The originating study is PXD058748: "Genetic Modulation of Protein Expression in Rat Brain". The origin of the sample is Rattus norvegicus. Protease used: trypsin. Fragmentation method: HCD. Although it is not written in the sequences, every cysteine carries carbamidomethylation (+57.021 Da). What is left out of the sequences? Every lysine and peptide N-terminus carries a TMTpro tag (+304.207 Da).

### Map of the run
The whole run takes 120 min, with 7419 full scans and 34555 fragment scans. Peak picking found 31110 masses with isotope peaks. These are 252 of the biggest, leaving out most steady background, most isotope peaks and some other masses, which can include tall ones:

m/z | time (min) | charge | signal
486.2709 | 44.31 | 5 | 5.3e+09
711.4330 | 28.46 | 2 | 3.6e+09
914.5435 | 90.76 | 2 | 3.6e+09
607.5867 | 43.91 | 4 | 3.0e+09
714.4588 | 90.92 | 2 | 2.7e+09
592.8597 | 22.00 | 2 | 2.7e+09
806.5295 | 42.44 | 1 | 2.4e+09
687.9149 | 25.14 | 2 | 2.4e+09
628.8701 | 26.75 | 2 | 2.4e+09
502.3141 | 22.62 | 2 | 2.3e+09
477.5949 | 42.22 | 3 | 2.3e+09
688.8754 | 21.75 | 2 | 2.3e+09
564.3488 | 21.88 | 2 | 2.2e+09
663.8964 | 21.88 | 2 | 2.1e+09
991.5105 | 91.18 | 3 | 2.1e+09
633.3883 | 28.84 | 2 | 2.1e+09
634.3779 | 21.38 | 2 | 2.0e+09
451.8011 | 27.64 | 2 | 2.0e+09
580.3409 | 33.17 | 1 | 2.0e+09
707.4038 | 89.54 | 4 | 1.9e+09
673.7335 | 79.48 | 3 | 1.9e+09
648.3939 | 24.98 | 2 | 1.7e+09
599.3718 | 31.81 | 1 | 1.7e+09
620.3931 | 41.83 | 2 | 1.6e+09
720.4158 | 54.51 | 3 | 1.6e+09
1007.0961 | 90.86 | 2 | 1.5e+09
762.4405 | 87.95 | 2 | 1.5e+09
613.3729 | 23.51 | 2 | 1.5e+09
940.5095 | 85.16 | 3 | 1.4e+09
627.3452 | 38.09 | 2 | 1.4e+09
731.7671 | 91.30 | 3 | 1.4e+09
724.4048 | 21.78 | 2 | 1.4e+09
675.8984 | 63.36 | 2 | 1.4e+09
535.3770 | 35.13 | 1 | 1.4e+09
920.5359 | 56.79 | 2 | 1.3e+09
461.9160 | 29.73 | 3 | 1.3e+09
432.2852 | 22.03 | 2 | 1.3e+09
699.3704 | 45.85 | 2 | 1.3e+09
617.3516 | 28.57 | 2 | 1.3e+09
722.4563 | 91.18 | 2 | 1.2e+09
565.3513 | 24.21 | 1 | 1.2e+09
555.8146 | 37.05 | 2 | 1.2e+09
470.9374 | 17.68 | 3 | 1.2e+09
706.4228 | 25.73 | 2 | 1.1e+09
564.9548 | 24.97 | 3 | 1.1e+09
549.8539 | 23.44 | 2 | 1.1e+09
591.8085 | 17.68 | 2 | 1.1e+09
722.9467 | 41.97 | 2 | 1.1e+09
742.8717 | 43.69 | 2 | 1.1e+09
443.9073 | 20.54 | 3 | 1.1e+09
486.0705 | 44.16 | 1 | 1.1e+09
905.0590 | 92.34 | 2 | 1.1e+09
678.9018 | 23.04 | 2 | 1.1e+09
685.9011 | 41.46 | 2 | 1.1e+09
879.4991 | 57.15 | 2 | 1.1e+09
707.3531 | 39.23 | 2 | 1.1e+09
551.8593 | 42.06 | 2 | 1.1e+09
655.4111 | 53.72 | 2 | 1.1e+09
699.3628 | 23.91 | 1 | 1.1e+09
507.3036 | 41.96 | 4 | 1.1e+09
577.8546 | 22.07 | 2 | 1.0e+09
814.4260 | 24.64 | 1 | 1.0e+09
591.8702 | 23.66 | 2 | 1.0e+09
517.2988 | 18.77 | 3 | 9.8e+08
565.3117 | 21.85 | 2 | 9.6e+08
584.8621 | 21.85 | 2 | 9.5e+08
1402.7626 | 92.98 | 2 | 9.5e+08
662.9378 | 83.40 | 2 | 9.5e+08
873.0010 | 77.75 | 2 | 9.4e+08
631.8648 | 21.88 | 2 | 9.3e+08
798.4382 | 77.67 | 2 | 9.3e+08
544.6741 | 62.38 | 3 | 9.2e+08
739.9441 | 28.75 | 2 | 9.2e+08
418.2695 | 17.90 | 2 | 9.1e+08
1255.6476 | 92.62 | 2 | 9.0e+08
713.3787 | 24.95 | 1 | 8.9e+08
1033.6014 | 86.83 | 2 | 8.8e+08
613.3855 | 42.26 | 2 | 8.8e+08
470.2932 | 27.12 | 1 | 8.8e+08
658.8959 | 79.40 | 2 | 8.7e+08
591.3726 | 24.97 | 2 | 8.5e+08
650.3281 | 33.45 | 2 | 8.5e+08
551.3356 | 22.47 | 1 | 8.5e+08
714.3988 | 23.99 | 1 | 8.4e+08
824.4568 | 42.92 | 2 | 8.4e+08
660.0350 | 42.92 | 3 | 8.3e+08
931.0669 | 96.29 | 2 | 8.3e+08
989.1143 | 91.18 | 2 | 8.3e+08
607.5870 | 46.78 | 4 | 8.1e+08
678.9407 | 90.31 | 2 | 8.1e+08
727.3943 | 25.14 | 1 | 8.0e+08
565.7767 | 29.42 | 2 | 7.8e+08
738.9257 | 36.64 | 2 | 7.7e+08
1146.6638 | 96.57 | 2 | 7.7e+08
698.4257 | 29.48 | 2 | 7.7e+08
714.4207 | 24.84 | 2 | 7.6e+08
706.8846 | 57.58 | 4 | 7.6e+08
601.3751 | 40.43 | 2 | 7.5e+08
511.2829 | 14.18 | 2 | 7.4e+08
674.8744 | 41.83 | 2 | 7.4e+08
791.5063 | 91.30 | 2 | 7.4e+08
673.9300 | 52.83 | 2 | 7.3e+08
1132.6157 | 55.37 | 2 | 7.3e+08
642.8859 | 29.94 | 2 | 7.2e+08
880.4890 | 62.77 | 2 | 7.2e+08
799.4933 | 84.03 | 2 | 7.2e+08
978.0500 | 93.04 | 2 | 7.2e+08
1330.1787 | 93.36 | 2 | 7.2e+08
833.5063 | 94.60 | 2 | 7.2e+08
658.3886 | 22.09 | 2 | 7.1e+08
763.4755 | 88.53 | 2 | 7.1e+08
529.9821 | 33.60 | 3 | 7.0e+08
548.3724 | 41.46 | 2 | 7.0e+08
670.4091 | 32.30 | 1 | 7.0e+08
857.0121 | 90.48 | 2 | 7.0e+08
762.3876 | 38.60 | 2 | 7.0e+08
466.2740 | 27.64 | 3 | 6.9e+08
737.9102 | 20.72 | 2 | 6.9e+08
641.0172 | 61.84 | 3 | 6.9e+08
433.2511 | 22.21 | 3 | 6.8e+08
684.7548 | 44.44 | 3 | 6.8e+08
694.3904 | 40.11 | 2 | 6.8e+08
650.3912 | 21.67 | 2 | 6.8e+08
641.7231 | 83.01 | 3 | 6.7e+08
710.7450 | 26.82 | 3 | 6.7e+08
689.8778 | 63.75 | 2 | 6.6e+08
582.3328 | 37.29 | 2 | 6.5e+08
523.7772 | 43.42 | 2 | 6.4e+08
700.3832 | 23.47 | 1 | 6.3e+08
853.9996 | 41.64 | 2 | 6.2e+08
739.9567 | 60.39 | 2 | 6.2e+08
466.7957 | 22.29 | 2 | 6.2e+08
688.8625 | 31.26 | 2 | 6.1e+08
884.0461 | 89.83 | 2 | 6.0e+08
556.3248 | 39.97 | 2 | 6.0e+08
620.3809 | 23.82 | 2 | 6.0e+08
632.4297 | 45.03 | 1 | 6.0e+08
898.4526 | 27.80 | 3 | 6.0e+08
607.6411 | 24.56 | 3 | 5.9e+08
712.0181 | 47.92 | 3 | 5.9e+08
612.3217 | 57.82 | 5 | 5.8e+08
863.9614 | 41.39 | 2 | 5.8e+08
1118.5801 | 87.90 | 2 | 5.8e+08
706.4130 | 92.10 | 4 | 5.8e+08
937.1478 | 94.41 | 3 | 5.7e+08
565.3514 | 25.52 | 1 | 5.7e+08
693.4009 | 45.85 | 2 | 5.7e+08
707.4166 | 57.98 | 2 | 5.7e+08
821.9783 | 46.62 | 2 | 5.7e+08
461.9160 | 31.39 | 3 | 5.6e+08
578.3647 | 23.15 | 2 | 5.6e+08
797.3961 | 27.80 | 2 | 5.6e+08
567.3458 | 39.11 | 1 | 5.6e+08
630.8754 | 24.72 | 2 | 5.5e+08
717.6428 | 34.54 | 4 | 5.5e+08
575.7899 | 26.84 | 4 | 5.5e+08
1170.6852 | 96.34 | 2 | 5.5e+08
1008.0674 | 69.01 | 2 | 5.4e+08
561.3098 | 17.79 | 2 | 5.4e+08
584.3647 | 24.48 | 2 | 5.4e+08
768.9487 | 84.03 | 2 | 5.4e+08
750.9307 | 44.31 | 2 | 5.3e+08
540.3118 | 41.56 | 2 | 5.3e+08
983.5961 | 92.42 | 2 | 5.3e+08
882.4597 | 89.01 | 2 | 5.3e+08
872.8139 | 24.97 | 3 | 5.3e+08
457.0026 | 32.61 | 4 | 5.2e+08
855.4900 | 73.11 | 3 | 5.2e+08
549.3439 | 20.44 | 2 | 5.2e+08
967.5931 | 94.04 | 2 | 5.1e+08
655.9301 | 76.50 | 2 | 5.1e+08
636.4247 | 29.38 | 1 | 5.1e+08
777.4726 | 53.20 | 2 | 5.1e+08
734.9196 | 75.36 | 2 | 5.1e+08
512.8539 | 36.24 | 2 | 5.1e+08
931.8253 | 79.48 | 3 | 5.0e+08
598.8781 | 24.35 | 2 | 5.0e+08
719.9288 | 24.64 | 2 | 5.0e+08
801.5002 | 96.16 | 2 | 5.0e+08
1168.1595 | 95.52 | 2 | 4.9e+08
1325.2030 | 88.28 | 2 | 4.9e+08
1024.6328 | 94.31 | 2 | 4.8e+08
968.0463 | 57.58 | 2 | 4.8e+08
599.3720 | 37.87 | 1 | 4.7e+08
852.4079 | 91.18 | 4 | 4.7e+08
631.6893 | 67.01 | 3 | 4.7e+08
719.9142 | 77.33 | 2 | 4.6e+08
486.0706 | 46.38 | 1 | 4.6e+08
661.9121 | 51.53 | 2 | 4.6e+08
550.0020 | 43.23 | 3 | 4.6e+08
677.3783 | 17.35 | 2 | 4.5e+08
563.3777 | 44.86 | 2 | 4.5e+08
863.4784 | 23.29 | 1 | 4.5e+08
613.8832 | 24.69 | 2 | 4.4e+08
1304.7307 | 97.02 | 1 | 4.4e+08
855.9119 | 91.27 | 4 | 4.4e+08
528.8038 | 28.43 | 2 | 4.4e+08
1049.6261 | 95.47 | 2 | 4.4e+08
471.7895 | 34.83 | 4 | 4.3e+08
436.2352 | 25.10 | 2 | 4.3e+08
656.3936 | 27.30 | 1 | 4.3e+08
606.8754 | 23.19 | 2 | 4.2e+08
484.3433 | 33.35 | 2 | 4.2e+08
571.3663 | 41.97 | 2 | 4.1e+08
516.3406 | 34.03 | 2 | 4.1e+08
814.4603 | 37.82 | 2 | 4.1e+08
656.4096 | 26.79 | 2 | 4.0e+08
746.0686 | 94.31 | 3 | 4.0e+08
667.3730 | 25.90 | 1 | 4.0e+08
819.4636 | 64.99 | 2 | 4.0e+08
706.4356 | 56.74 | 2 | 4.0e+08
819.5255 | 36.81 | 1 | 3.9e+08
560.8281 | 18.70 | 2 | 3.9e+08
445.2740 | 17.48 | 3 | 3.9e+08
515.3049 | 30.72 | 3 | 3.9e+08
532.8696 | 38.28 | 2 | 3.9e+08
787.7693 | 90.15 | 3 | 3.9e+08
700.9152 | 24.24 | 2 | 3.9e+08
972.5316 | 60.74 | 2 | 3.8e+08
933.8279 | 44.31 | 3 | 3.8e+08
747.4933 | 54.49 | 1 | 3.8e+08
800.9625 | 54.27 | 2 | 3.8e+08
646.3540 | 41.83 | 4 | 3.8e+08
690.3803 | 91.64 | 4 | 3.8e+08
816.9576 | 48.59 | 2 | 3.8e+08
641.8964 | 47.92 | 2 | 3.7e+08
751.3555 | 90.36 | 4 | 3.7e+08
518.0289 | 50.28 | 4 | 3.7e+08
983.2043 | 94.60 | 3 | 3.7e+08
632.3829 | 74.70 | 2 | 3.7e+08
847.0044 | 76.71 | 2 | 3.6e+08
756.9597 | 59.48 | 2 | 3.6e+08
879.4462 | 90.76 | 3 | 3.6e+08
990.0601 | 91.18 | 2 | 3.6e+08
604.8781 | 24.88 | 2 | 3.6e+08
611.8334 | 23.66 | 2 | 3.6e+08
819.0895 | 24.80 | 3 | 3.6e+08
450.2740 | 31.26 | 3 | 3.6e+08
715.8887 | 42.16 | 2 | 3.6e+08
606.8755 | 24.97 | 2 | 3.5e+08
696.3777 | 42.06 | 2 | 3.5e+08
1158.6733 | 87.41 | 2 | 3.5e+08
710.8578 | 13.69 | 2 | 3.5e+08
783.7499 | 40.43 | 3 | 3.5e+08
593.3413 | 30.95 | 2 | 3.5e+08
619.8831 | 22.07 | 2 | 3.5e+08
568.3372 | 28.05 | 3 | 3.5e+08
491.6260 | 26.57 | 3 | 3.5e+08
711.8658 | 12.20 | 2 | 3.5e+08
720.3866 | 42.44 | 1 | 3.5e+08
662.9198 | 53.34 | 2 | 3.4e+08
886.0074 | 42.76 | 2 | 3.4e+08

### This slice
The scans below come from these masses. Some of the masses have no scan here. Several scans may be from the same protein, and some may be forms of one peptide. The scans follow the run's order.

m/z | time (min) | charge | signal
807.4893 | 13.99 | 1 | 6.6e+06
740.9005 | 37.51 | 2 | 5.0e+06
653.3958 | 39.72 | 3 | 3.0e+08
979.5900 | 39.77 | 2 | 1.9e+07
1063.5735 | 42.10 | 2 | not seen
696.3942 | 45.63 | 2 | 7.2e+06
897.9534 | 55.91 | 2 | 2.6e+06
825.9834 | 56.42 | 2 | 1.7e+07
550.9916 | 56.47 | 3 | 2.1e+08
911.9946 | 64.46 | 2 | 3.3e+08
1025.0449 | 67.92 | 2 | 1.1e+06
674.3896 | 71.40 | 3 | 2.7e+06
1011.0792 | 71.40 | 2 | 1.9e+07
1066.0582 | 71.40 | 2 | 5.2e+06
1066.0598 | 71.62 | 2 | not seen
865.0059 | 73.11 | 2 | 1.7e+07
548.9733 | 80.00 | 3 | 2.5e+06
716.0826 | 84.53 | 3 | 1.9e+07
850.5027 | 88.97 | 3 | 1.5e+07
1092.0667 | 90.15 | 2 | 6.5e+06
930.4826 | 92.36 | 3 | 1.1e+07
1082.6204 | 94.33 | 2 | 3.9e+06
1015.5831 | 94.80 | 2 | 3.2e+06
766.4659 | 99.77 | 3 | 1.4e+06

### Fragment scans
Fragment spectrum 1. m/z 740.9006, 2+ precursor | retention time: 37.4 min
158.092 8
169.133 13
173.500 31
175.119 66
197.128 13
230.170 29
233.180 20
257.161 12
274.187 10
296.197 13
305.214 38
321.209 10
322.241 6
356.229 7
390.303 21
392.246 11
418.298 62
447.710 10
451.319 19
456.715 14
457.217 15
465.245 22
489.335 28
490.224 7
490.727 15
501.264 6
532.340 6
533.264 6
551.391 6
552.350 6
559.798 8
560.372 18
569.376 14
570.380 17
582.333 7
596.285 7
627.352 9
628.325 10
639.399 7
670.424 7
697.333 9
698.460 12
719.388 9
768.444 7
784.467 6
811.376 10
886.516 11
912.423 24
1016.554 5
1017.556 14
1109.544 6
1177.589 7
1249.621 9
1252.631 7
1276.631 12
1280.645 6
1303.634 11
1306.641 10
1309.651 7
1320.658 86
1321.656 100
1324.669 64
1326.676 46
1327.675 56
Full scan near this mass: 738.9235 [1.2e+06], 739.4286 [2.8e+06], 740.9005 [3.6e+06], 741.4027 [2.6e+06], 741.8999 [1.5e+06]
Candidate peptides:
* CMTNTPVVVR (99%)
Peak labels: 175.12 -> y(1), 274.19 -> y(2), 569.38 -> y(5), 670.42 -> y(6), 784.47 -> y(7), 1016.55 -> y(9), 465.25 -> b(1), 596.29 -> b(2), 697.33 -> b(3), 811.38 -> b(4), 912.42 -> b(5), 158.09 -> y(1)-NH3, 257.16 -> y(2)-NH3, 356.23 -> y(3)-NH3, 552.35 -> y(5)-NH3, 305.21 -> cleaved tag

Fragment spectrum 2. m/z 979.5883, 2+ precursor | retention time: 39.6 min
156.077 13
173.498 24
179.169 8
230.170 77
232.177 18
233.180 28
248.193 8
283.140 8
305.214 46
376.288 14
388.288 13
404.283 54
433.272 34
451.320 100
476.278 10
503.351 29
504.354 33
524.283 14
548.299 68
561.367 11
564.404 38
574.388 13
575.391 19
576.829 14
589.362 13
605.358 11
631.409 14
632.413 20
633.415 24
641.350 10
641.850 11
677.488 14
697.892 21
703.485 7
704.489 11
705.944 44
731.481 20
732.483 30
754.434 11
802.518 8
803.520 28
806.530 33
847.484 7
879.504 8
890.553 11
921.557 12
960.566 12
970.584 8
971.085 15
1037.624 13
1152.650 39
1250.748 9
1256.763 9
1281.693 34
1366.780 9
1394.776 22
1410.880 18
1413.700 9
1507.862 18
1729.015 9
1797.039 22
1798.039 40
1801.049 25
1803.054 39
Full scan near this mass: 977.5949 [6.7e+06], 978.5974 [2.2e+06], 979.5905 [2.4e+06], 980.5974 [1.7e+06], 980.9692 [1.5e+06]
Candidate peptides:
* QDGKDEIIK (99%)
Peak labels: 451.32 -> y(1), 564.40 -> y(2), 677.49 -> y(3), 806.53 -> y(4), 921.56 -> y(5), 1410.88 -> y(7), 705.94 -> y(7) 2+, 433.27 -> b(1), 548.30 -> b(2), 1037.62 -> b(4), 1152.65 -> b(5), 576.83 -> b(5) 2+, 1281.69 -> b(6), 641.35 -> b(6) 2+, 1394.78 -> b(7), 697.89 -> b(7) 2+, 1507.86 -> b(8), 754.43 -> b(8) 2+, 1366.78 -> a(7), 970.58 -> parent-H2O 2+, 971.09 -> parent-NH3 2+, 605.36 -> int DGK, 305.21 -> cleaved tag, 641.85 -> b(6) 2+ isotope

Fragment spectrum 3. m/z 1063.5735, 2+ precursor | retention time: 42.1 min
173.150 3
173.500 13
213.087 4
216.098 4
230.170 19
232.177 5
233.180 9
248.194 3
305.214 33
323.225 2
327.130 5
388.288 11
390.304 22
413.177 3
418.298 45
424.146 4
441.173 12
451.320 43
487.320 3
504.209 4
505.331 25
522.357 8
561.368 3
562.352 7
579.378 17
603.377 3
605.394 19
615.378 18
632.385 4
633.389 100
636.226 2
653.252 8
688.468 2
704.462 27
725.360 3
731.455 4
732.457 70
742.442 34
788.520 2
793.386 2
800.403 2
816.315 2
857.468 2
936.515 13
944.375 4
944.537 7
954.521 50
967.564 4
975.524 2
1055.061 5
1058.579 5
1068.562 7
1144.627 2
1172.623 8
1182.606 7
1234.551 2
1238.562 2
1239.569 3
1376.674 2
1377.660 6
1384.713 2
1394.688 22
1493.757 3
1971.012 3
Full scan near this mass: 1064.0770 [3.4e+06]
Candidate peptides:
* LSQVPDNNPDYQK (99%)
Peak labels: 451.32 -> y(1), 579.38 -> y(2), 742.44 -> y(3), 857.47 -> y(4), 954.52 -> y(5), 1068.56 -> y(6), 1182.61 -> y(7), 1394.69 -> y(9), 1493.76 -> y(10), 418.30 -> b(1), 505.33 -> b(2), 633.39 -> b(3), 732.46 -> b(4), 944.54 -> b(6), 1058.58 -> b(7), 1172.62 -> b(8), 1384.71 -> b(10), 561.37 -> y(2)-H2O, 562.35 -> y(2)-NH3, 936.52 -> y(5)-H2O, 1376.67 -> y(9)-H2O, 1377.66 -> y(9)-NH3, 487.32 -> b(2)-H2O, 615.38 -> b(3)-H2O, 390.30 -> a(1), 605.39 -> a(3), 704.46 -> a(4), 1144.63 -> a(8), 1055.06 -> parent-NH3 2+, 213.09 -> int PD, 216.10 -> int SQ, 327.13 -> int PDN, 441.17 -> int PDNN, 504.21 -> int PDYQ, 653.25 -> int PDNNPD, 305.21 -> cleaved tag

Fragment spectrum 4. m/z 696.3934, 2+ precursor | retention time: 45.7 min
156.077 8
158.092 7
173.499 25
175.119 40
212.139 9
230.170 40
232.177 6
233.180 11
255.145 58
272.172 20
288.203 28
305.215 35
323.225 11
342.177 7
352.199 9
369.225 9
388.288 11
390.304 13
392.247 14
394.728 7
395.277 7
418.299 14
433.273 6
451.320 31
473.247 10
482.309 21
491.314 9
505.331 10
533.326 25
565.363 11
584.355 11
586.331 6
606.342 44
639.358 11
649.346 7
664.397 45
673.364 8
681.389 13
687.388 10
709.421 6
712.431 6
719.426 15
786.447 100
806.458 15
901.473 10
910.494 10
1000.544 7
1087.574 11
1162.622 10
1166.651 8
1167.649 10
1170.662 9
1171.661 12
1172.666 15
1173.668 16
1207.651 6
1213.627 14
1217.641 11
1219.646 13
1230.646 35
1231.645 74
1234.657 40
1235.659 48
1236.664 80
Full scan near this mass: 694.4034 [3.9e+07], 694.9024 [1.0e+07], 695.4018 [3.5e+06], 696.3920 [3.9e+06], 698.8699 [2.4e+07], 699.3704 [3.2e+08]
Candidate peptides:
* SVDISLGGSPR (99%)
Peak labels: 175.12 -> y(1), 272.17 -> y(2), 473.25 -> y(5), 586.33 -> y(6), 673.36 -> y(7), 786.45 -> y(8), 901.47 -> y(9), 1000.54 -> y(10), 392.25 -> b(1), 491.31 -> b(2), 606.34 -> b(3), 719.43 -> b(4), 806.46 -> b(5), 158.09 -> y(1)-NH3, 255.15 -> y(2)-NH3, 342.18 -> y(3)-NH3, 687.39 -> parent-H2O 2+, 305.22 -> cleaved tag

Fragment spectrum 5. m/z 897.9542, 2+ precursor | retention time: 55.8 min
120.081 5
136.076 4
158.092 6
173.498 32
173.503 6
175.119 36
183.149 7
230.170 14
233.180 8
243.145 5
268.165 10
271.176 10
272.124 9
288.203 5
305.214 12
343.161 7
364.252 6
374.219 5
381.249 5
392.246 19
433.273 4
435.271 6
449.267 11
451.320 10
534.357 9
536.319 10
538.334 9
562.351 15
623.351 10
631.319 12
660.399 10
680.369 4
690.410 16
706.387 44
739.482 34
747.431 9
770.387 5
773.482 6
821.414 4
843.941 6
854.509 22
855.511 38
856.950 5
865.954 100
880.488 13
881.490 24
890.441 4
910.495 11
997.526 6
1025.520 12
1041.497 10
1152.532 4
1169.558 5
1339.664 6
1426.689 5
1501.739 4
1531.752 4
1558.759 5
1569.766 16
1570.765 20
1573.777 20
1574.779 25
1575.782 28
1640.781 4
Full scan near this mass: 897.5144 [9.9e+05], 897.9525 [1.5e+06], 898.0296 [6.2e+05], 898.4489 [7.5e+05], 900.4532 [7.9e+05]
Candidate peptides:
* SGLQGYDM(+15.99)STFIR (99%)
Peak labels: 175.12 -> y(1), 288.20 -> y(2), 435.27 -> y(3), 536.32 -> y(4), 623.35 -> y(5), 770.39 -> y(6), 392.25 -> b(1), 449.27 -> b(2), 562.35 -> b(3), 690.41 -> b(4), 747.43 -> b(5), 910.50 -> b(6), 1025.52 -> b(7), 158.09 -> y(1)-NH3, 271.18 -> y(2)-NH3, 706.39 -> y(6)-CH4SO, 821.41 -> y(7)-CH4SO, 1041.50 -> y(9)-CH4SO, 1169.56 -> y(10)-CH4SO, 1339.66 -> y(12)-CH4SO, 364.25 -> a(1), 534.36 -> a(3), 997.53 -> a(7), 865.95 -> parent-CH4SO 2+, 120.08 -> immonium F, 136.08 -> immonium Y, 305.21 -> cleaved tag

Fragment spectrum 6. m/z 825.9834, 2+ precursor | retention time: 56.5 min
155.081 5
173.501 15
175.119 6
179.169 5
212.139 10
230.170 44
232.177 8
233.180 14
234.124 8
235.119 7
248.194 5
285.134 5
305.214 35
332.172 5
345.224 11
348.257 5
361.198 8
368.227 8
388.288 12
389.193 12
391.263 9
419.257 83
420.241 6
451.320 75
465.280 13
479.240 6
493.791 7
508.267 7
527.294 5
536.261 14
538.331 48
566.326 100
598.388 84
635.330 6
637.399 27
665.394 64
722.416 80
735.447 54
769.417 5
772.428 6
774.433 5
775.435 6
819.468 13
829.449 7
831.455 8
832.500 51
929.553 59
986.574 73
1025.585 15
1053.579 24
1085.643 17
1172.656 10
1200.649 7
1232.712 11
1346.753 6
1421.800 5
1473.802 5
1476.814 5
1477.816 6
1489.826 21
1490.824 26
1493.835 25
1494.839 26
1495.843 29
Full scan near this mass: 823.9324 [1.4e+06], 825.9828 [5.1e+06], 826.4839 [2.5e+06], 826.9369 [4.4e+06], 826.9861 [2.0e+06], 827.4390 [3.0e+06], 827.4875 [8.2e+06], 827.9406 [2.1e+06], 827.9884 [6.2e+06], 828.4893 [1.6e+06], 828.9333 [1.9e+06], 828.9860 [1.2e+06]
Candidate peptides:
* NFVGPPHFK (99%)
Peak labels: 451.32 -> y(1), 598.39 -> y(2), 735.45 -> y(3), 832.50 -> y(4), 929.55 -> y(5), 465.28 -> y(5) 2+, 986.57 -> y(6), 493.79 -> y(6) 2+, 1085.64 -> y(7), 1232.71 -> y(8), 419.26 -> b(1), 566.33 -> b(2), 665.39 -> b(3), 722.42 -> b(4), 819.47 -> b(5), 1053.58 -> b(7), 527.29 -> b(7) 2+, 1200.65 -> b(8), 391.26 -> a(1), 538.33 -> a(2), 637.40 -> a(3), 1025.59 -> a(7), 1172.66 -> a(8), 155.08 -> int GP, 235.12 -> int PH, 285.13 -> int HF, 332.17 -> int PPH, 389.19 -> int GPPH, 479.24 -> int PPHF, 305.21 -> cleaved tag

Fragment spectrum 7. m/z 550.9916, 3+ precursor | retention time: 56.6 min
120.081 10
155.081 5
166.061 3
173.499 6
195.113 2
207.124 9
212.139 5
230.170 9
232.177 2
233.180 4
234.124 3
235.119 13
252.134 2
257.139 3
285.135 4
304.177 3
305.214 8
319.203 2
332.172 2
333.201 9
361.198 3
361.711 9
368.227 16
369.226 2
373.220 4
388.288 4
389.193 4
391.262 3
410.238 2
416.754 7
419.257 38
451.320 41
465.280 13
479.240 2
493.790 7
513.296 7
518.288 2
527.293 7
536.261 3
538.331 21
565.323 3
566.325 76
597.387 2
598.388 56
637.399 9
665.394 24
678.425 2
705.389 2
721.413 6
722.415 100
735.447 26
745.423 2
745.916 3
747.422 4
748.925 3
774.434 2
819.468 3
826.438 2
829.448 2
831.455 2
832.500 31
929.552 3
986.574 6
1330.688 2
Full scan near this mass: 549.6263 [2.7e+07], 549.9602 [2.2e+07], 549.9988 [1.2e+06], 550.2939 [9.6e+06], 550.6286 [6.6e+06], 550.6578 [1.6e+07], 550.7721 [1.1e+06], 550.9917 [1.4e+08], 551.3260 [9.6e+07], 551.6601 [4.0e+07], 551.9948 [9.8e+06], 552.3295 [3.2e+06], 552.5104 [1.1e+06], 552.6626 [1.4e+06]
The same neutral mass as scan 6, at another charge and at about the same time. Recurring here: that scan's y(1), y(2), y(3), y(4), y(5), y(5) 2+, y(6) and y(6) 2+.
Candidate peptides:
* NFVGPPHFK (99%)
Peak labels: 451.32 -> y(1), 598.39 -> y(2), 735.45 -> y(3), 368.23 -> y(3) 2+, 832.50 -> y(4), 416.75 -> y(4) 2+, 929.55 -> y(5), 465.28 -> y(5) 2+, 986.57 -> y(6), 493.79 -> y(6) 2+, 419.26 -> b(1), 566.33 -> b(2), 665.39 -> b(3), 722.42 -> b(4), 819.47 -> b(5), 527.29 -> b(7) 2+, 705.39 -> b(4)-NH3, 518.29 -> b(7)-H2O 2+, 391.26 -> a(1), 538.33 -> a(2), 637.40 -> a(3), 155.08 -> int GP, 195.11 -> int PP, 207.12 -> int PH-CO, 235.12 -> int PH, 252.13 -> int GPP, 257.14 -> int HF-CO, 285.14 -> int HF, 332.17 -> int PPH, 389.19 -> int GPPH, 479.24 -> int PPHF, 120.08 -> immonium F, 305.21 -> cleaved tag

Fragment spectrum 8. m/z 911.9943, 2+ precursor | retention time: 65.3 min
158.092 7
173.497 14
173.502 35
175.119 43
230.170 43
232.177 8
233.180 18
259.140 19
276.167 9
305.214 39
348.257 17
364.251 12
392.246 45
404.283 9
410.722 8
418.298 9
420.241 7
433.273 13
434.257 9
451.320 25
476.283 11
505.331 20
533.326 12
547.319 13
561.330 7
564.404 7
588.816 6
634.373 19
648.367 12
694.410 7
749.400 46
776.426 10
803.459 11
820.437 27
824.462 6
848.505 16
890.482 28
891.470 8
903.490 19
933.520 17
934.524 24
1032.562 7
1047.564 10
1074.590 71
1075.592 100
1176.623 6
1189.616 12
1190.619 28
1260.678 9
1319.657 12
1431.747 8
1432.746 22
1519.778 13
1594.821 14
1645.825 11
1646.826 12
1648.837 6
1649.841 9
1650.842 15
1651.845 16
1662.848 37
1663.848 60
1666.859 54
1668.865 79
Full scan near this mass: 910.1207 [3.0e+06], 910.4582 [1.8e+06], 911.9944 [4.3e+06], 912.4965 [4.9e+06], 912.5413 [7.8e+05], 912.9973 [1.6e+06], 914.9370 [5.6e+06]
Candidate peptides:
* SLEDALNQTATVTR (99%)
Peak labels: 175.12 -> y(1), 276.17 -> y(2), 476.28 -> y(4), 547.32 -> y(5), 648.37 -> y(6), 776.43 -> y(7), 1074.59 -> y(10), 1189.62 -> y(11), 1431.75 -> y(13), 392.25 -> b(1), 505.33 -> b(2), 634.37 -> b(3), 749.40 -> b(4), 820.44 -> b(5), 933.52 -> b(6), 1047.56 -> b(7), 158.09 -> y(1)-NH3, 259.14 -> y(2)-NH3, 364.25 -> a(1), 903.49 -> parent-NH3 2+, 305.21 -> cleaved tag

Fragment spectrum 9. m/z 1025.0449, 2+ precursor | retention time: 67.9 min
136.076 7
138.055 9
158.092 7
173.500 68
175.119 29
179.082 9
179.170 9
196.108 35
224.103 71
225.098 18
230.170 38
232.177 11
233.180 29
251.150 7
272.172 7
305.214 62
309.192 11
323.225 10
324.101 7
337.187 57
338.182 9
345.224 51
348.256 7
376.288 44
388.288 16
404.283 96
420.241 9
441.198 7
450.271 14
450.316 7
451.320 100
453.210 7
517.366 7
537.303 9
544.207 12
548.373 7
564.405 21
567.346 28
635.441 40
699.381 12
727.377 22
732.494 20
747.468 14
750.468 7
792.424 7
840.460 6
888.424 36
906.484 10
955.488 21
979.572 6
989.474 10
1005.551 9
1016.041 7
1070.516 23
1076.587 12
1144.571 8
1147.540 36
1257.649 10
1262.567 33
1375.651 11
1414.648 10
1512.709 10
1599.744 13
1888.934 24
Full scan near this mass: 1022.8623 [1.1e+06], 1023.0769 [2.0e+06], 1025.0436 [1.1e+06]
Candidate peptides:
* VYCLDDTQDALK (99%)
Peak labels: 451.32 -> y(1), 564.41 -> y(2), 635.44 -> y(3), 750.47 -> y(4), 979.57 -> y(6), 404.28 -> b(1), 567.35 -> b(2), 727.38 -> b(3), 840.46 -> b(4), 955.49 -> b(5), 1070.52 -> b(6), 1414.65 -> b(9), 1076.59 -> y(7)-H2O, 376.29 -> a(1), 699.38 -> a(3), 1016.04 -> parent-H2O 2+, 136.08 -> immonium Y, 305.21 -> cleaved tag

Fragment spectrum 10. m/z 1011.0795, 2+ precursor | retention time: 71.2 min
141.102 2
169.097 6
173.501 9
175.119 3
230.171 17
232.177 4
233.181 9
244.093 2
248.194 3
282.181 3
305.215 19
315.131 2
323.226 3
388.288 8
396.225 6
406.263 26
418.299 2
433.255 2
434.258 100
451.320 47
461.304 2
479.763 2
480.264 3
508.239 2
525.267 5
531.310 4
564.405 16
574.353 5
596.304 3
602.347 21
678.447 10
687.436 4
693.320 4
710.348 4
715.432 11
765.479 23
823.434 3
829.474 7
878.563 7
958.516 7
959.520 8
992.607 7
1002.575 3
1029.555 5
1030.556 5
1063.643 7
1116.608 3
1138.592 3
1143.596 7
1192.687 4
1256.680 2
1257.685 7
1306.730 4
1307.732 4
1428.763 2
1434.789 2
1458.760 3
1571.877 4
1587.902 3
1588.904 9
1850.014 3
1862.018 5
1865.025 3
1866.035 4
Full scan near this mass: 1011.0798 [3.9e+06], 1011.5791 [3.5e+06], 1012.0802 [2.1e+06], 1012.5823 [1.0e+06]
Candidate peptides:
* EPALNEANLSNLK (99%)
Peak labels: 451.32 -> y(1), 564.41 -> y(2), 678.45 -> y(3), 765.48 -> y(4), 878.56 -> y(5), 992.61 -> y(6), 1063.64 -> y(7), 1192.69 -> y(8), 1306.73 -> y(9), 1587.90 -> y(12), 434.26 -> b(1), 531.31 -> b(2), 602.35 -> b(3), 715.43 -> b(4), 829.47 -> b(5), 958.52 -> b(6), 1029.56 -> b(7), 1143.60 -> b(8), 1256.68 -> b(9), 406.26 -> a(1), 574.35 -> a(3), 687.44 -> a(4), 1002.58 -> parent-NH3 2+, 141.10 -> int PA-CO, 169.10 -> int PA, 244.09 -> int NE, 282.18 -> int PAL, 315.13 -> int NEA, 396.23 -> int PALN, 525.27 -> int PALNE, 596.30 -> int PALNEA, 305.22 -> cleaved tag, 959.52 -> b(6) isotope, 1030.56 -> b(7) isotope, 1307.73 -> y(9) isotope

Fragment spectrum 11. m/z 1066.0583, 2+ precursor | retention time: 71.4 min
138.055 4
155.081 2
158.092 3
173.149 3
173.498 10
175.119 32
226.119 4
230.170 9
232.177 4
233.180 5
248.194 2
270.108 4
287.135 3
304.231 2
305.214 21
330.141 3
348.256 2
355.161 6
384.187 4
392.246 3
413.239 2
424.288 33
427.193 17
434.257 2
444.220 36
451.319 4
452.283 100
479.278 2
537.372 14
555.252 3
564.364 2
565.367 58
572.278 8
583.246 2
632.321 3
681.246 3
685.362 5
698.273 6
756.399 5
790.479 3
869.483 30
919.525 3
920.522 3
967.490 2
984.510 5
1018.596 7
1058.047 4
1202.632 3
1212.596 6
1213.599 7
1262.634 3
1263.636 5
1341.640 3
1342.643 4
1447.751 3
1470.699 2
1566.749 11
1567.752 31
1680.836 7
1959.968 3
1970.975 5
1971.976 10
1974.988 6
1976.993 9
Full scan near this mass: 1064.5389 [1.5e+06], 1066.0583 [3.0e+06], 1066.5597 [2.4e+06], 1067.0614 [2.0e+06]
Candidate peptides:
* FLPQENNDLALQPGDR (99%)
Peak labels: 175.12 -> y(1), 444.22 -> y(4), 572.28 -> y(5), 685.36 -> y(6), 756.40 -> y(7), 869.48 -> y(8), 984.51 -> y(9), 1212.60 -> y(11), 1341.64 -> y(12), 1566.75 -> y(14), 452.28 -> b(1), 565.37 -> b(2), 790.48 -> b(4), 919.53 -> b(5), 1262.63 -> b(8), 158.09 -> y(1)-NH3, 330.14 -> y(3)-NH3, 427.19 -> y(4)-NH3, 555.25 -> y(5)-NH3, 967.49 -> y(9)-NH3, 424.29 -> a(1), 537.37 -> a(2), 155.08 -> int PG, 226.12 -> int PQ, 270.11 -> int PGD, 355.16 -> int PQE, 413.24 -> int DLAL, 583.25 -> int PQENN, 698.27 -> int PQENND, 305.21 -> cleaved tag, 1213.60 -> y(11) isotope, 1342.64 -> y(12) isotope

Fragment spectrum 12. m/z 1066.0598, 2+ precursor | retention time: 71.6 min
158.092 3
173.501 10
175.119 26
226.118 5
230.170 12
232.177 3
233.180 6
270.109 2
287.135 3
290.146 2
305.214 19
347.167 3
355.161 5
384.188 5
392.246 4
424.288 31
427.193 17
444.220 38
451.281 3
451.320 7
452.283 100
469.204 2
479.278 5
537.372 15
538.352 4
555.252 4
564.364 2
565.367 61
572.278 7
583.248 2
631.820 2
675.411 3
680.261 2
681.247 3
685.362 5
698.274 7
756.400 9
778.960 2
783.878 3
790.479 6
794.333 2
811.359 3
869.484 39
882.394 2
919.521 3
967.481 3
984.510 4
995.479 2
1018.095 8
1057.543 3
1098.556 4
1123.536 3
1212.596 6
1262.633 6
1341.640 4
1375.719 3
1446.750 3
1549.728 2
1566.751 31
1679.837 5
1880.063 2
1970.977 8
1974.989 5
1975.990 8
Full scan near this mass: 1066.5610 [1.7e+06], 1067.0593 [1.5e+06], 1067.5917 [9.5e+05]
Same precursor as scan 11 and at about the same time. The peaks in common include scan 11's y(5), y(6), y(7), y(8), y(9), y(11), y(12) and y(14).
Candidate peptides:
* FLPQENNDLALQPGDR (99%)
Peak labels: 175.12 -> y(1), 290.15 -> y(2), 347.17 -> y(3), 444.22 -> y(4), 572.28 -> y(5), 685.36 -> y(6), 756.40 -> y(7), 869.48 -> y(8), 984.51 -> y(9), 1098.56 -> y(10), 1212.60 -> y(11), 1341.64 -> y(12), 1566.75 -> y(14), 783.88 -> y(14) 2+, 1679.84 -> y(15), 452.28 -> b(1), 565.37 -> b(2), 790.48 -> b(4), 919.52 -> b(5), 1262.63 -> b(8), 1375.72 -> b(9), 1446.75 -> b(10), 158.09 -> y(1)-NH3, 427.19 -> y(4)-NH3, 555.25 -> y(5)-NH3, 967.48 -> y(9)-NH3, 1549.73 -> y(14)-NH3, 424.29 -> a(1), 537.37 -> a(2), 1057.54 -> parent-NH3 2+, 226.12 -> int PQ, 270.11 -> int PGD, 355.16 -> int PQE, 469.20 -> int PQEN, 583.25 -> int PQENN, 698.27 -> int PQENND, 305.21 -> cleaved tag

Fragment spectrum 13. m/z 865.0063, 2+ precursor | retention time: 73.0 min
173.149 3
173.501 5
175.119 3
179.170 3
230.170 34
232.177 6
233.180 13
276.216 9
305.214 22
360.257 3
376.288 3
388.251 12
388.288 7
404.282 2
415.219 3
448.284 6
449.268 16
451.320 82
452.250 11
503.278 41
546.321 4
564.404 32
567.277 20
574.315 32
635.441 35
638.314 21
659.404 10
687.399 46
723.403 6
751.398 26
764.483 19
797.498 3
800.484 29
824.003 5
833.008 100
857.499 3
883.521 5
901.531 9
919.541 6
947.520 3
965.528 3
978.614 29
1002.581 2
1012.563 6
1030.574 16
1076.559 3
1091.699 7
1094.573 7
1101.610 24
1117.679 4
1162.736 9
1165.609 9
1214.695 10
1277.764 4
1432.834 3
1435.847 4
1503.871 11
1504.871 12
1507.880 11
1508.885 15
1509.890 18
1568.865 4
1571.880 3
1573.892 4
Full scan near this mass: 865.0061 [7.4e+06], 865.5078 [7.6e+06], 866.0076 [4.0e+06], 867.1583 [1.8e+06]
Candidate peptides:
* M(+15.99)DAILTEAIK (99%)
Peak labels: 451.32 -> y(1), 564.40 -> y(2), 635.44 -> y(3), 764.48 -> y(4), 978.61 -> y(6), 1091.70 -> y(7), 1162.74 -> y(8), 1277.76 -> y(9), 452.25 -> b(1), 567.28 -> b(2), 638.31 -> b(3), 751.40 -> b(4), 965.53 -> b(6), 1094.57 -> b(7), 1165.61 -> b(8), 503.28 -> b(2)-CH4SO, 574.32 -> b(3)-CH4SO, 687.40 -> b(4)-CH4SO, 800.48 -> b(5)-CH4SO, 901.53 -> b(6)-CH4SO, 947.52 -> b(6)-H2O, 1030.57 -> b(7)-CH4SO, 1076.56 -> b(7)-H2O, 1101.61 -> b(8)-CH4SO, 1214.70 -> b(9)-CH4SO, 723.40 -> a(4), 833.01 -> parent-CH4SO 2+, 415.22 -> int LTEA, 305.21 -> cleaved tag

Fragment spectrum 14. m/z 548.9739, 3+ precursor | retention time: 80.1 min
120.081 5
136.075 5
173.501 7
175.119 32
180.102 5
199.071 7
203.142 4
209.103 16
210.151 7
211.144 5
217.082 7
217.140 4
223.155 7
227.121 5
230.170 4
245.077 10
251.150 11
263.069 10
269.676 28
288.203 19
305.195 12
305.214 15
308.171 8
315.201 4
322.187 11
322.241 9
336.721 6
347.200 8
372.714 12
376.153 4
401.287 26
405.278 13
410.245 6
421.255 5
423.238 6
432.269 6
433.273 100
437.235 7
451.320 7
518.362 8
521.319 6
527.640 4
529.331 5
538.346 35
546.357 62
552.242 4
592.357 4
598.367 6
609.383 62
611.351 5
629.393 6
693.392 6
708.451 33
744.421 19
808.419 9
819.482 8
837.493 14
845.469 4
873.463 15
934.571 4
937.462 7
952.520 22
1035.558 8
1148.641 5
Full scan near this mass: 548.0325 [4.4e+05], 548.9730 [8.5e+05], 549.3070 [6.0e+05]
Candidate peptides:
* QLM(+15.99)DEVAHLLR (99%)
Peak labels: 175.12 -> y(1), 288.20 -> y(2), 401.29 -> y(3), 538.35 -> y(4), 269.68 -> y(4) 2+, 609.38 -> y(5), 305.20 -> y(5) 2+, 708.45 -> y(6), 837.49 -> y(7), 952.52 -> y(8), 433.27 -> b(1), 546.36 -> b(2), 693.39 -> b(3), 808.42 -> b(4), 937.46 -> b(5), 521.32 -> y(4)-NH3, 592.36 -> y(5)-NH3, 819.48 -> y(7)-H2O, 410.25 -> y(7)-H2O 2+, 1035.56 -> y(9)-CH4SO, 1148.64 -> y(10)-CH4SO, 529.33 -> b(2)-NH3, 629.39 -> b(3)-CH4SO, 744.42 -> b(4)-CH4SO, 873.46 -> b(5)-CH4SO, 405.28 -> a(1), 518.36 -> a(2), 527.64 -> parent-CH4SO 3+, 209.10 -> int AH, 217.08 -> int DE-CO, 223.16 -> int HL-CO, 245.08 -> int DE, 251.15 -> int HL, 263.07 -> int M(+15.99)D, 308.17 -> int VAH, 322.19 -> int AHL, 376.15 -> int LM(+15.99)D, 421.26 -> int VAHL, 305.21 -> cleaved tag

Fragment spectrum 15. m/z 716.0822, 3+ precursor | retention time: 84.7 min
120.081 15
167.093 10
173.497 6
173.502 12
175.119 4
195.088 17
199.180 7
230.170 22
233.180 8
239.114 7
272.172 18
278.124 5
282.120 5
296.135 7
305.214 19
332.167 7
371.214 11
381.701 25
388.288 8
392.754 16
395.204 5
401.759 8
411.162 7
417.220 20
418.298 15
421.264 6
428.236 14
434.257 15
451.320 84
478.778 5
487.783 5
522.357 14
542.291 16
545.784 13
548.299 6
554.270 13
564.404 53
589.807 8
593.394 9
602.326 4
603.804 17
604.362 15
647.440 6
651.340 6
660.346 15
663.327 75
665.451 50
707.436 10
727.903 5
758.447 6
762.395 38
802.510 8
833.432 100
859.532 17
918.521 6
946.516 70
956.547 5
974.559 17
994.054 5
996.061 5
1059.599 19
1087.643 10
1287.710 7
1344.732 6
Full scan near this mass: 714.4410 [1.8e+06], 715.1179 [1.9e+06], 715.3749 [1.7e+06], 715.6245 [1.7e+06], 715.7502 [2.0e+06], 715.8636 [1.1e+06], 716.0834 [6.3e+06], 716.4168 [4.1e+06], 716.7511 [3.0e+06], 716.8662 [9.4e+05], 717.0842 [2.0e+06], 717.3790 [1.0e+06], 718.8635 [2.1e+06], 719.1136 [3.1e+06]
Candidate peptides:
* ENDVALIIDGHTLK (99%)
Peak labels: 451.32 -> y(1), 564.40 -> y(2), 665.45 -> y(3), 802.51 -> y(4), 401.76 -> y(4) 2+, 859.53 -> y(5), 974.56 -> y(6), 487.78 -> y(6) 2+, 1087.64 -> y(7), 434.26 -> b(1), 548.30 -> b(2), 663.33 -> b(3), 762.40 -> b(4), 833.43 -> b(5), 946.52 -> b(6), 1059.60 -> b(7), 1287.71 -> b(9), 1344.73 -> b(10), 647.44 -> y(3)-H2O, 392.75 -> y(4)-H2O 2+, 421.26 -> y(5)-H2O 2+, 956.55 -> y(6)-H2O, 478.78 -> y(6)-H2O 2+, 918.52 -> a(6), 167.09 -> int GH-CO, 195.09 -> int GH, 239.11 -> int HT, 278.12 -> int GHT-H2O, 296.14 -> int GHT, 411.16 -> int DGHT, 305.21 -> cleaved tag

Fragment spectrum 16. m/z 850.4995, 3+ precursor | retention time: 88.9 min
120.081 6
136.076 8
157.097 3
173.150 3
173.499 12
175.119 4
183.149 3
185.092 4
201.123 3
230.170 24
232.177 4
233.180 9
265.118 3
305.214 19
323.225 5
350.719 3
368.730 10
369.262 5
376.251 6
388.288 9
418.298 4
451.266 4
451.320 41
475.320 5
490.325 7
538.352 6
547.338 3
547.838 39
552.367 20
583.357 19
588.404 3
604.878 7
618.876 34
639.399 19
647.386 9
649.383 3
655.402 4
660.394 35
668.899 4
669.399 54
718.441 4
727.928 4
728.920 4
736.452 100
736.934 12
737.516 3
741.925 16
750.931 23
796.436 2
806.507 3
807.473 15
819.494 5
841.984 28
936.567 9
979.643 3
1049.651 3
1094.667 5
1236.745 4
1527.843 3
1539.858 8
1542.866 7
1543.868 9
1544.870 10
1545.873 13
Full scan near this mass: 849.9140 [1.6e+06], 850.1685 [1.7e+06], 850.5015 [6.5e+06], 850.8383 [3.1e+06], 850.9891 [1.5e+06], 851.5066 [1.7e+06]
Candidate peptides:
* KLEDAATYLSLPSTK (90%)
Peak labels: 451.32 -> y(1), 552.37 -> y(2), 639.40 -> y(3), 736.45 -> y(4), 368.73 -> y(4) 2+, 936.57 -> y(6), 1049.65 -> y(7), 737.52 -> b(1), 369.26 -> b(1) 2+, 979.64 -> b(3), 490.33 -> b(3) 2+, 1094.67 -> b(4), 547.84 -> b(4) 2+, 583.36 -> b(5) 2+, 1236.75 -> b(6), 618.88 -> b(6) 2+, 669.40 -> b(7) 2+, 750.93 -> b(8) 2+, 807.47 -> b(9) 2+, 718.44 -> y(4)-H2O, 660.39 -> b(7)-H2O 2+, 741.93 -> b(8)-H2O 2+, 841.98 -> b(10)-H2O 2+, 157.10 -> int PS-CO, 185.09 -> int PS, 201.12 -> int LS, 265.12 -> int TY, 136.08 -> immonium Y, 305.21 -> cleaved tag

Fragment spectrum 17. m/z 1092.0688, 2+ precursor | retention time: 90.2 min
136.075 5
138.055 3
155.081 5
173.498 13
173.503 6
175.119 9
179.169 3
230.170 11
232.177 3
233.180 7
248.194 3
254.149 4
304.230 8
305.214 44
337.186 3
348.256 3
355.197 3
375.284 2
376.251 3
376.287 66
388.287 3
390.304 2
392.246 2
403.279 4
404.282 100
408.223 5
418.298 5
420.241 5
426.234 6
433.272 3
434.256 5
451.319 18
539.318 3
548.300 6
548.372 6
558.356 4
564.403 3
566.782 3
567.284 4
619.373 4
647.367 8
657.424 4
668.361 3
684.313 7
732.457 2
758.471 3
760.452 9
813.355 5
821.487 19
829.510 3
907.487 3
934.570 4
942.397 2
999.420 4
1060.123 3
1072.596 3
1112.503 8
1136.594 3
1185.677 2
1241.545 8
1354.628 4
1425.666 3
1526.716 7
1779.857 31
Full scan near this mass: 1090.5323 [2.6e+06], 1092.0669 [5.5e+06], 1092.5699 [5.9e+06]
Candidate peptides:
* VPGVTAIELGEETCTFR (99%)
Peak labels: 175.12 -> y(1), 684.31 -> y(5), 813.36 -> y(6), 942.40 -> y(7), 999.42 -> y(8), 1112.50 -> y(9), 1241.55 -> y(10), 1354.63 -> y(11), 1425.67 -> y(12), 1526.72 -> y(13), 1779.86 -> y(16), 404.28 -> b(1), 558.36 -> b(3), 657.42 -> b(4), 758.47 -> b(5), 829.51 -> b(6), 376.29 -> a(1), 155.08 -> int PG, 254.15 -> int PGV, 355.20 -> int PGVT, 426.23 -> int PGVTA, 539.32 -> int PGVTAI, 305.21 -> cleaved tag
Likely also present: ENVIM(+15.99)TQILPCIK (2+, m/z 1092.12): 451.32 -> y(1), 548.30 -> b(2), 564.40 -> y(2), 647.37 -> b(3), 760.45 -> b(4), 821.49 -> y(4), 907.49 -> b(5), 934.57 -> y(5), 1136.59 -> b(7)

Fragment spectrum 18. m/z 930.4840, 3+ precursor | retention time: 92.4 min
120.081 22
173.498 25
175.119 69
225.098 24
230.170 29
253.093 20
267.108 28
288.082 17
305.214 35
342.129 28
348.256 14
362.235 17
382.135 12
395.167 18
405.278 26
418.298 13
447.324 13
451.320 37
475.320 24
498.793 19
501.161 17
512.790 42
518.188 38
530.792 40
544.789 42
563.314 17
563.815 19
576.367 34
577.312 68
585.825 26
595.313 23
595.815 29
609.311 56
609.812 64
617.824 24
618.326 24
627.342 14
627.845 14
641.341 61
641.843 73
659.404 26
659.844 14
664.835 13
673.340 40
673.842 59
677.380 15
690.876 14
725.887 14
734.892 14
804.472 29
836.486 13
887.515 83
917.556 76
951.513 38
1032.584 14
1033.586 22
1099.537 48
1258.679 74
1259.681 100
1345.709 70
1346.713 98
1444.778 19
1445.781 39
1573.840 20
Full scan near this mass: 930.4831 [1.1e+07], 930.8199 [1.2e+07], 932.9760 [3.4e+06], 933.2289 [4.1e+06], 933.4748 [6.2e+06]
Candidate peptides:
* GLTM(+15.99)LDHEQVSPEDLGAQFLIR (99%)
Peak labels: 175.12 -> y(1), 804.47 -> y(7), 917.56 -> y(8), 1032.58 -> y(9), 1258.68 -> y(11), 1345.71 -> y(12), 1444.78 -> y(13), 362.24 -> b(1), 475.32 -> b(2), 576.37 -> b(3), 836.49 -> b(5), 951.51 -> b(6), 544.79 -> b(7) 2+, 609.31 -> b(8) 2+, 673.34 -> b(9) 2+, 659.40 -> b(4)-CH4SO, 887.52 -> b(6)-CH4SO, 447.32 -> a(2), 342.13 -> int PED, 382.14 -> int DHE, 395.17 -> int HEQ, 120.08 -> immonium F, 305.21 -> cleaved tag, 609.81 -> b(8) 2+ isotope, 673.84 -> b(9) 2+ isotope, 1259.68 -> y(11) isotope, 1346.71 -> y(12) isotope

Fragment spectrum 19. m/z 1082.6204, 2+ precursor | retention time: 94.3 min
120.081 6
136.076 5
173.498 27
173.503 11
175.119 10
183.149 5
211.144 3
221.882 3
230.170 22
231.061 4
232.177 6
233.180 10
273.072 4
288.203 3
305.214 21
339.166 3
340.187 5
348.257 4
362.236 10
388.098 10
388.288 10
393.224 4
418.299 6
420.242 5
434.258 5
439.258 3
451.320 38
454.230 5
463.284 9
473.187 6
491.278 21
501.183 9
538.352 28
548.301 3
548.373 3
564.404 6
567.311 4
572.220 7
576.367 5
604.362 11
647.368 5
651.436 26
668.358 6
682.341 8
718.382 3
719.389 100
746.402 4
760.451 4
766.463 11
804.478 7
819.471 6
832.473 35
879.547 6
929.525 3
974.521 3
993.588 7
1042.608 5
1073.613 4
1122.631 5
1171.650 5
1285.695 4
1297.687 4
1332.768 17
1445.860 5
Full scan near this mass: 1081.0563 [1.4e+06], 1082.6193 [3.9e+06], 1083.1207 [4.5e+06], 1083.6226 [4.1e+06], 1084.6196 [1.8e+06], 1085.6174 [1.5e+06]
Candidate peptides:
* GELDLPLENLDLSK (99%)
Peak labels: 451.32 -> y(1), 538.35 -> y(2), 651.44 -> y(3), 766.46 -> y(4), 879.55 -> y(5), 993.59 -> y(6), 1122.63 -> y(7), 1332.77 -> y(9), 1445.86 -> y(10), 362.24 -> b(1), 491.28 -> b(2), 604.36 -> b(3), 719.39 -> b(4), 832.47 -> b(5), 929.53 -> b(6), 1042.61 -> b(7), 1171.65 -> b(8), 1285.70 -> b(9), 463.28 -> a(2), 576.37 -> a(3), 804.48 -> a(5), 1073.61 -> parent-H2O 2+, 183.15 -> int LP-CO, 211.14 -> int LP, 340.19 -> int PLE, 439.26 -> int LDLP, 454.23 -> int PLEN, 567.31 -> int PLENL, 682.34 -> int PLENLD, 305.21 -> cleaved tag

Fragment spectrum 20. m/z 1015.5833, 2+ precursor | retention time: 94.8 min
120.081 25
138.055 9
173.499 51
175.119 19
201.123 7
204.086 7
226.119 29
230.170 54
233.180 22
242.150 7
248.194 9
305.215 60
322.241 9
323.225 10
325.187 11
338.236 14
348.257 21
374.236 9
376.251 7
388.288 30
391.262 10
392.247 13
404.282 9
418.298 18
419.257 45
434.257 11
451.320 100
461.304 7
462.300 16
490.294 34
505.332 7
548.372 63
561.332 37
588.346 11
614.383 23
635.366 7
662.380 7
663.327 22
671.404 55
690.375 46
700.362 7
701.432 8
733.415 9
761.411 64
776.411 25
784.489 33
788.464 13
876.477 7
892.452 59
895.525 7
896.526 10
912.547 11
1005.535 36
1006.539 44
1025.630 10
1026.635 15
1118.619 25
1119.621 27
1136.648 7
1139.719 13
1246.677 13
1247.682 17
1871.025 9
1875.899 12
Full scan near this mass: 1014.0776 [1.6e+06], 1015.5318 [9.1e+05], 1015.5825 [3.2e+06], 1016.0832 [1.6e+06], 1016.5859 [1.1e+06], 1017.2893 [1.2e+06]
Candidate peptides:
* NAAEAMLLQLGYK (99%)
Peak labels: 451.32 -> y(1), 614.38 -> y(2), 671.40 -> y(3), 784.49 -> y(4), 912.55 -> y(5), 1025.63 -> y(6), 419.26 -> b(1), 490.29 -> b(2), 561.33 -> b(3), 690.38 -> b(4), 761.41 -> b(5), 892.45 -> b(6), 1005.54 -> b(7), 1118.62 -> b(8), 1246.68 -> b(9), 895.53 -> y(5)-NH3, 391.26 -> a(1), 462.30 -> a(2), 662.38 -> a(4), 733.42 -> a(5), 242.15 -> int LQ, 305.22 -> cleaved tag, 1006.54 -> b(7) isotope, 1119.62 -> b(8) isotope, 1247.68 -> b(9) isotope

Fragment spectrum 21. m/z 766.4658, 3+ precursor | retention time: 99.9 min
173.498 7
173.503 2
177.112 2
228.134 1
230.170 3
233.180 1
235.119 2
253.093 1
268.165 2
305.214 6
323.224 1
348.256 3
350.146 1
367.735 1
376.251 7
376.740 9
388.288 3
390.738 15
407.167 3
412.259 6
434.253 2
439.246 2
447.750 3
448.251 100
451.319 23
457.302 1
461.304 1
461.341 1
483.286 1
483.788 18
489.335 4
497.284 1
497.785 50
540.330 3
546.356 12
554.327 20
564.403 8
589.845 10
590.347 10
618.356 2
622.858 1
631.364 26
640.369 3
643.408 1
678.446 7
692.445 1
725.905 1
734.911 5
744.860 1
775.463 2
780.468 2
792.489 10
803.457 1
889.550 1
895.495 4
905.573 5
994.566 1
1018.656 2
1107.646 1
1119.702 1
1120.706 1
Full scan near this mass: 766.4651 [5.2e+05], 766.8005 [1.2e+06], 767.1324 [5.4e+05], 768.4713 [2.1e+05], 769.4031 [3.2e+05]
Candidate peptides:
* AIGPHDVLATLLNNLK (99%)
Peak labels: 451.32 -> y(1), 564.40 -> y(2), 678.45 -> y(3), 792.49 -> y(4), 905.57 -> y(5), 1018.66 -> y(6), 1119.70 -> y(7), 376.25 -> b(1), 489.34 -> b(2), 546.36 -> b(3), 643.41 -> b(4), 780.47 -> b(5), 390.74 -> b(5) 2+, 895.50 -> b(6), 448.25 -> b(6) 2+, 994.57 -> b(7), 497.79 -> b(7) 2+, 1107.65 -> b(8), 554.33 -> b(8) 2+, 589.85 -> b(9) 2+, 640.37 -> b(10) 2+, 775.46 -> y(4)-NH3, 439.25 -> b(6)-H2O 2+, 631.36 -> b(10)-H2O 2+, 348.26 -> a(1), 461.34 -> a(2), 228.13 -> int LN, 235.12 -> int PH, 253.09 -> int HD, 268.17 -> int IGP, 350.15 -> int PHD, 407.17 -> int GPHD, 305.21 -> cleaved tag, 590.35 -> b(9) 2+ isotope, 1120.71 -> y(7) isotope

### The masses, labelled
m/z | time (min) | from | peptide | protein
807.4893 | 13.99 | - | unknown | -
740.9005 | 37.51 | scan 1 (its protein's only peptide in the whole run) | CMTNTPVVVR | Pycr2 (rests on one peptide)
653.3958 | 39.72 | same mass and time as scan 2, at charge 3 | QDGKDEIIK | Cyfip2
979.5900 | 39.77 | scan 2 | QDGKDEIIK | Cyfip2
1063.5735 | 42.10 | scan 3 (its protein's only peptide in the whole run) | LSQVPDNNPDYQK | Lss (rests on one peptide)
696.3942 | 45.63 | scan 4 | SVDISLGGSPR | Plekha7
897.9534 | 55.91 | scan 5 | SGLQGYDM(+15.99)STFIR | Picalm
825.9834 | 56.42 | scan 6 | NFVGPPHFK | Cyfip2
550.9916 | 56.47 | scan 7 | NFVGPPHFK | Cyfip2
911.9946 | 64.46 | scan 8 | SLEDALNQTATVTR | Immt
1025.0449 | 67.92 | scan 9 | VYCLDDTQDALK | Unc5c
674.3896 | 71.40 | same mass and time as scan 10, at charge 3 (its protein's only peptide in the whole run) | EPALNEANLSNLK | Psme1 (rests on one peptide)
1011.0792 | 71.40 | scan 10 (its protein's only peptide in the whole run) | EPALNEANLSNLK | Psme1 (rests on one peptide)
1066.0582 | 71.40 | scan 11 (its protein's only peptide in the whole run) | FLPQENNDLALQPGDR | Stac2 (rests on one peptide)
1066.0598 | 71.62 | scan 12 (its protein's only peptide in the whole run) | FLPQENNDLALQPGDR | Stac2 (rests on one peptide)
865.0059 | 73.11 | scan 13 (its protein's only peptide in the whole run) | M(+15.99)DAILTEAIK | Hp1bp3 (rests on one peptide)
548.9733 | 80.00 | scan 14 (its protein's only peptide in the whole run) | QLM(+15.99)DEVAHLLR | Ptprn2 (rests on one peptide)
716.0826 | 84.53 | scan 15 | ENDVALIIDGHTLK | Atp8a2
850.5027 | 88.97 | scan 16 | KLEDAATYLSLPSTK | Dock1
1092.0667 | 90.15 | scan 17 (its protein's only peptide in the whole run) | VPGVTAIELGEETCTFR | Fxr2 (rests on one peptide)
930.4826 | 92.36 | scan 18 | GLTM(+15.99)LDHEQVSPEDLGAQFLIR | Sae1
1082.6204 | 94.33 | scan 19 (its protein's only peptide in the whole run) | GELDLPLENLDLSK | Otud4 (rests on one peptide)
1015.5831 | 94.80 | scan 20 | NAAEAMLLQLGYK | Stau2
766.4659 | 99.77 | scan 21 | AIGPHDVLATLLNNLK | Sf3b1

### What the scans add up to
- Scans 2, 6 and 7: 2 peptides of Cytoplasmic FMR1-interacting protein (Cyfip2, A0A0G2JT63). These scans cover residues 931-939 and 1213-1221 of its 1278 residues.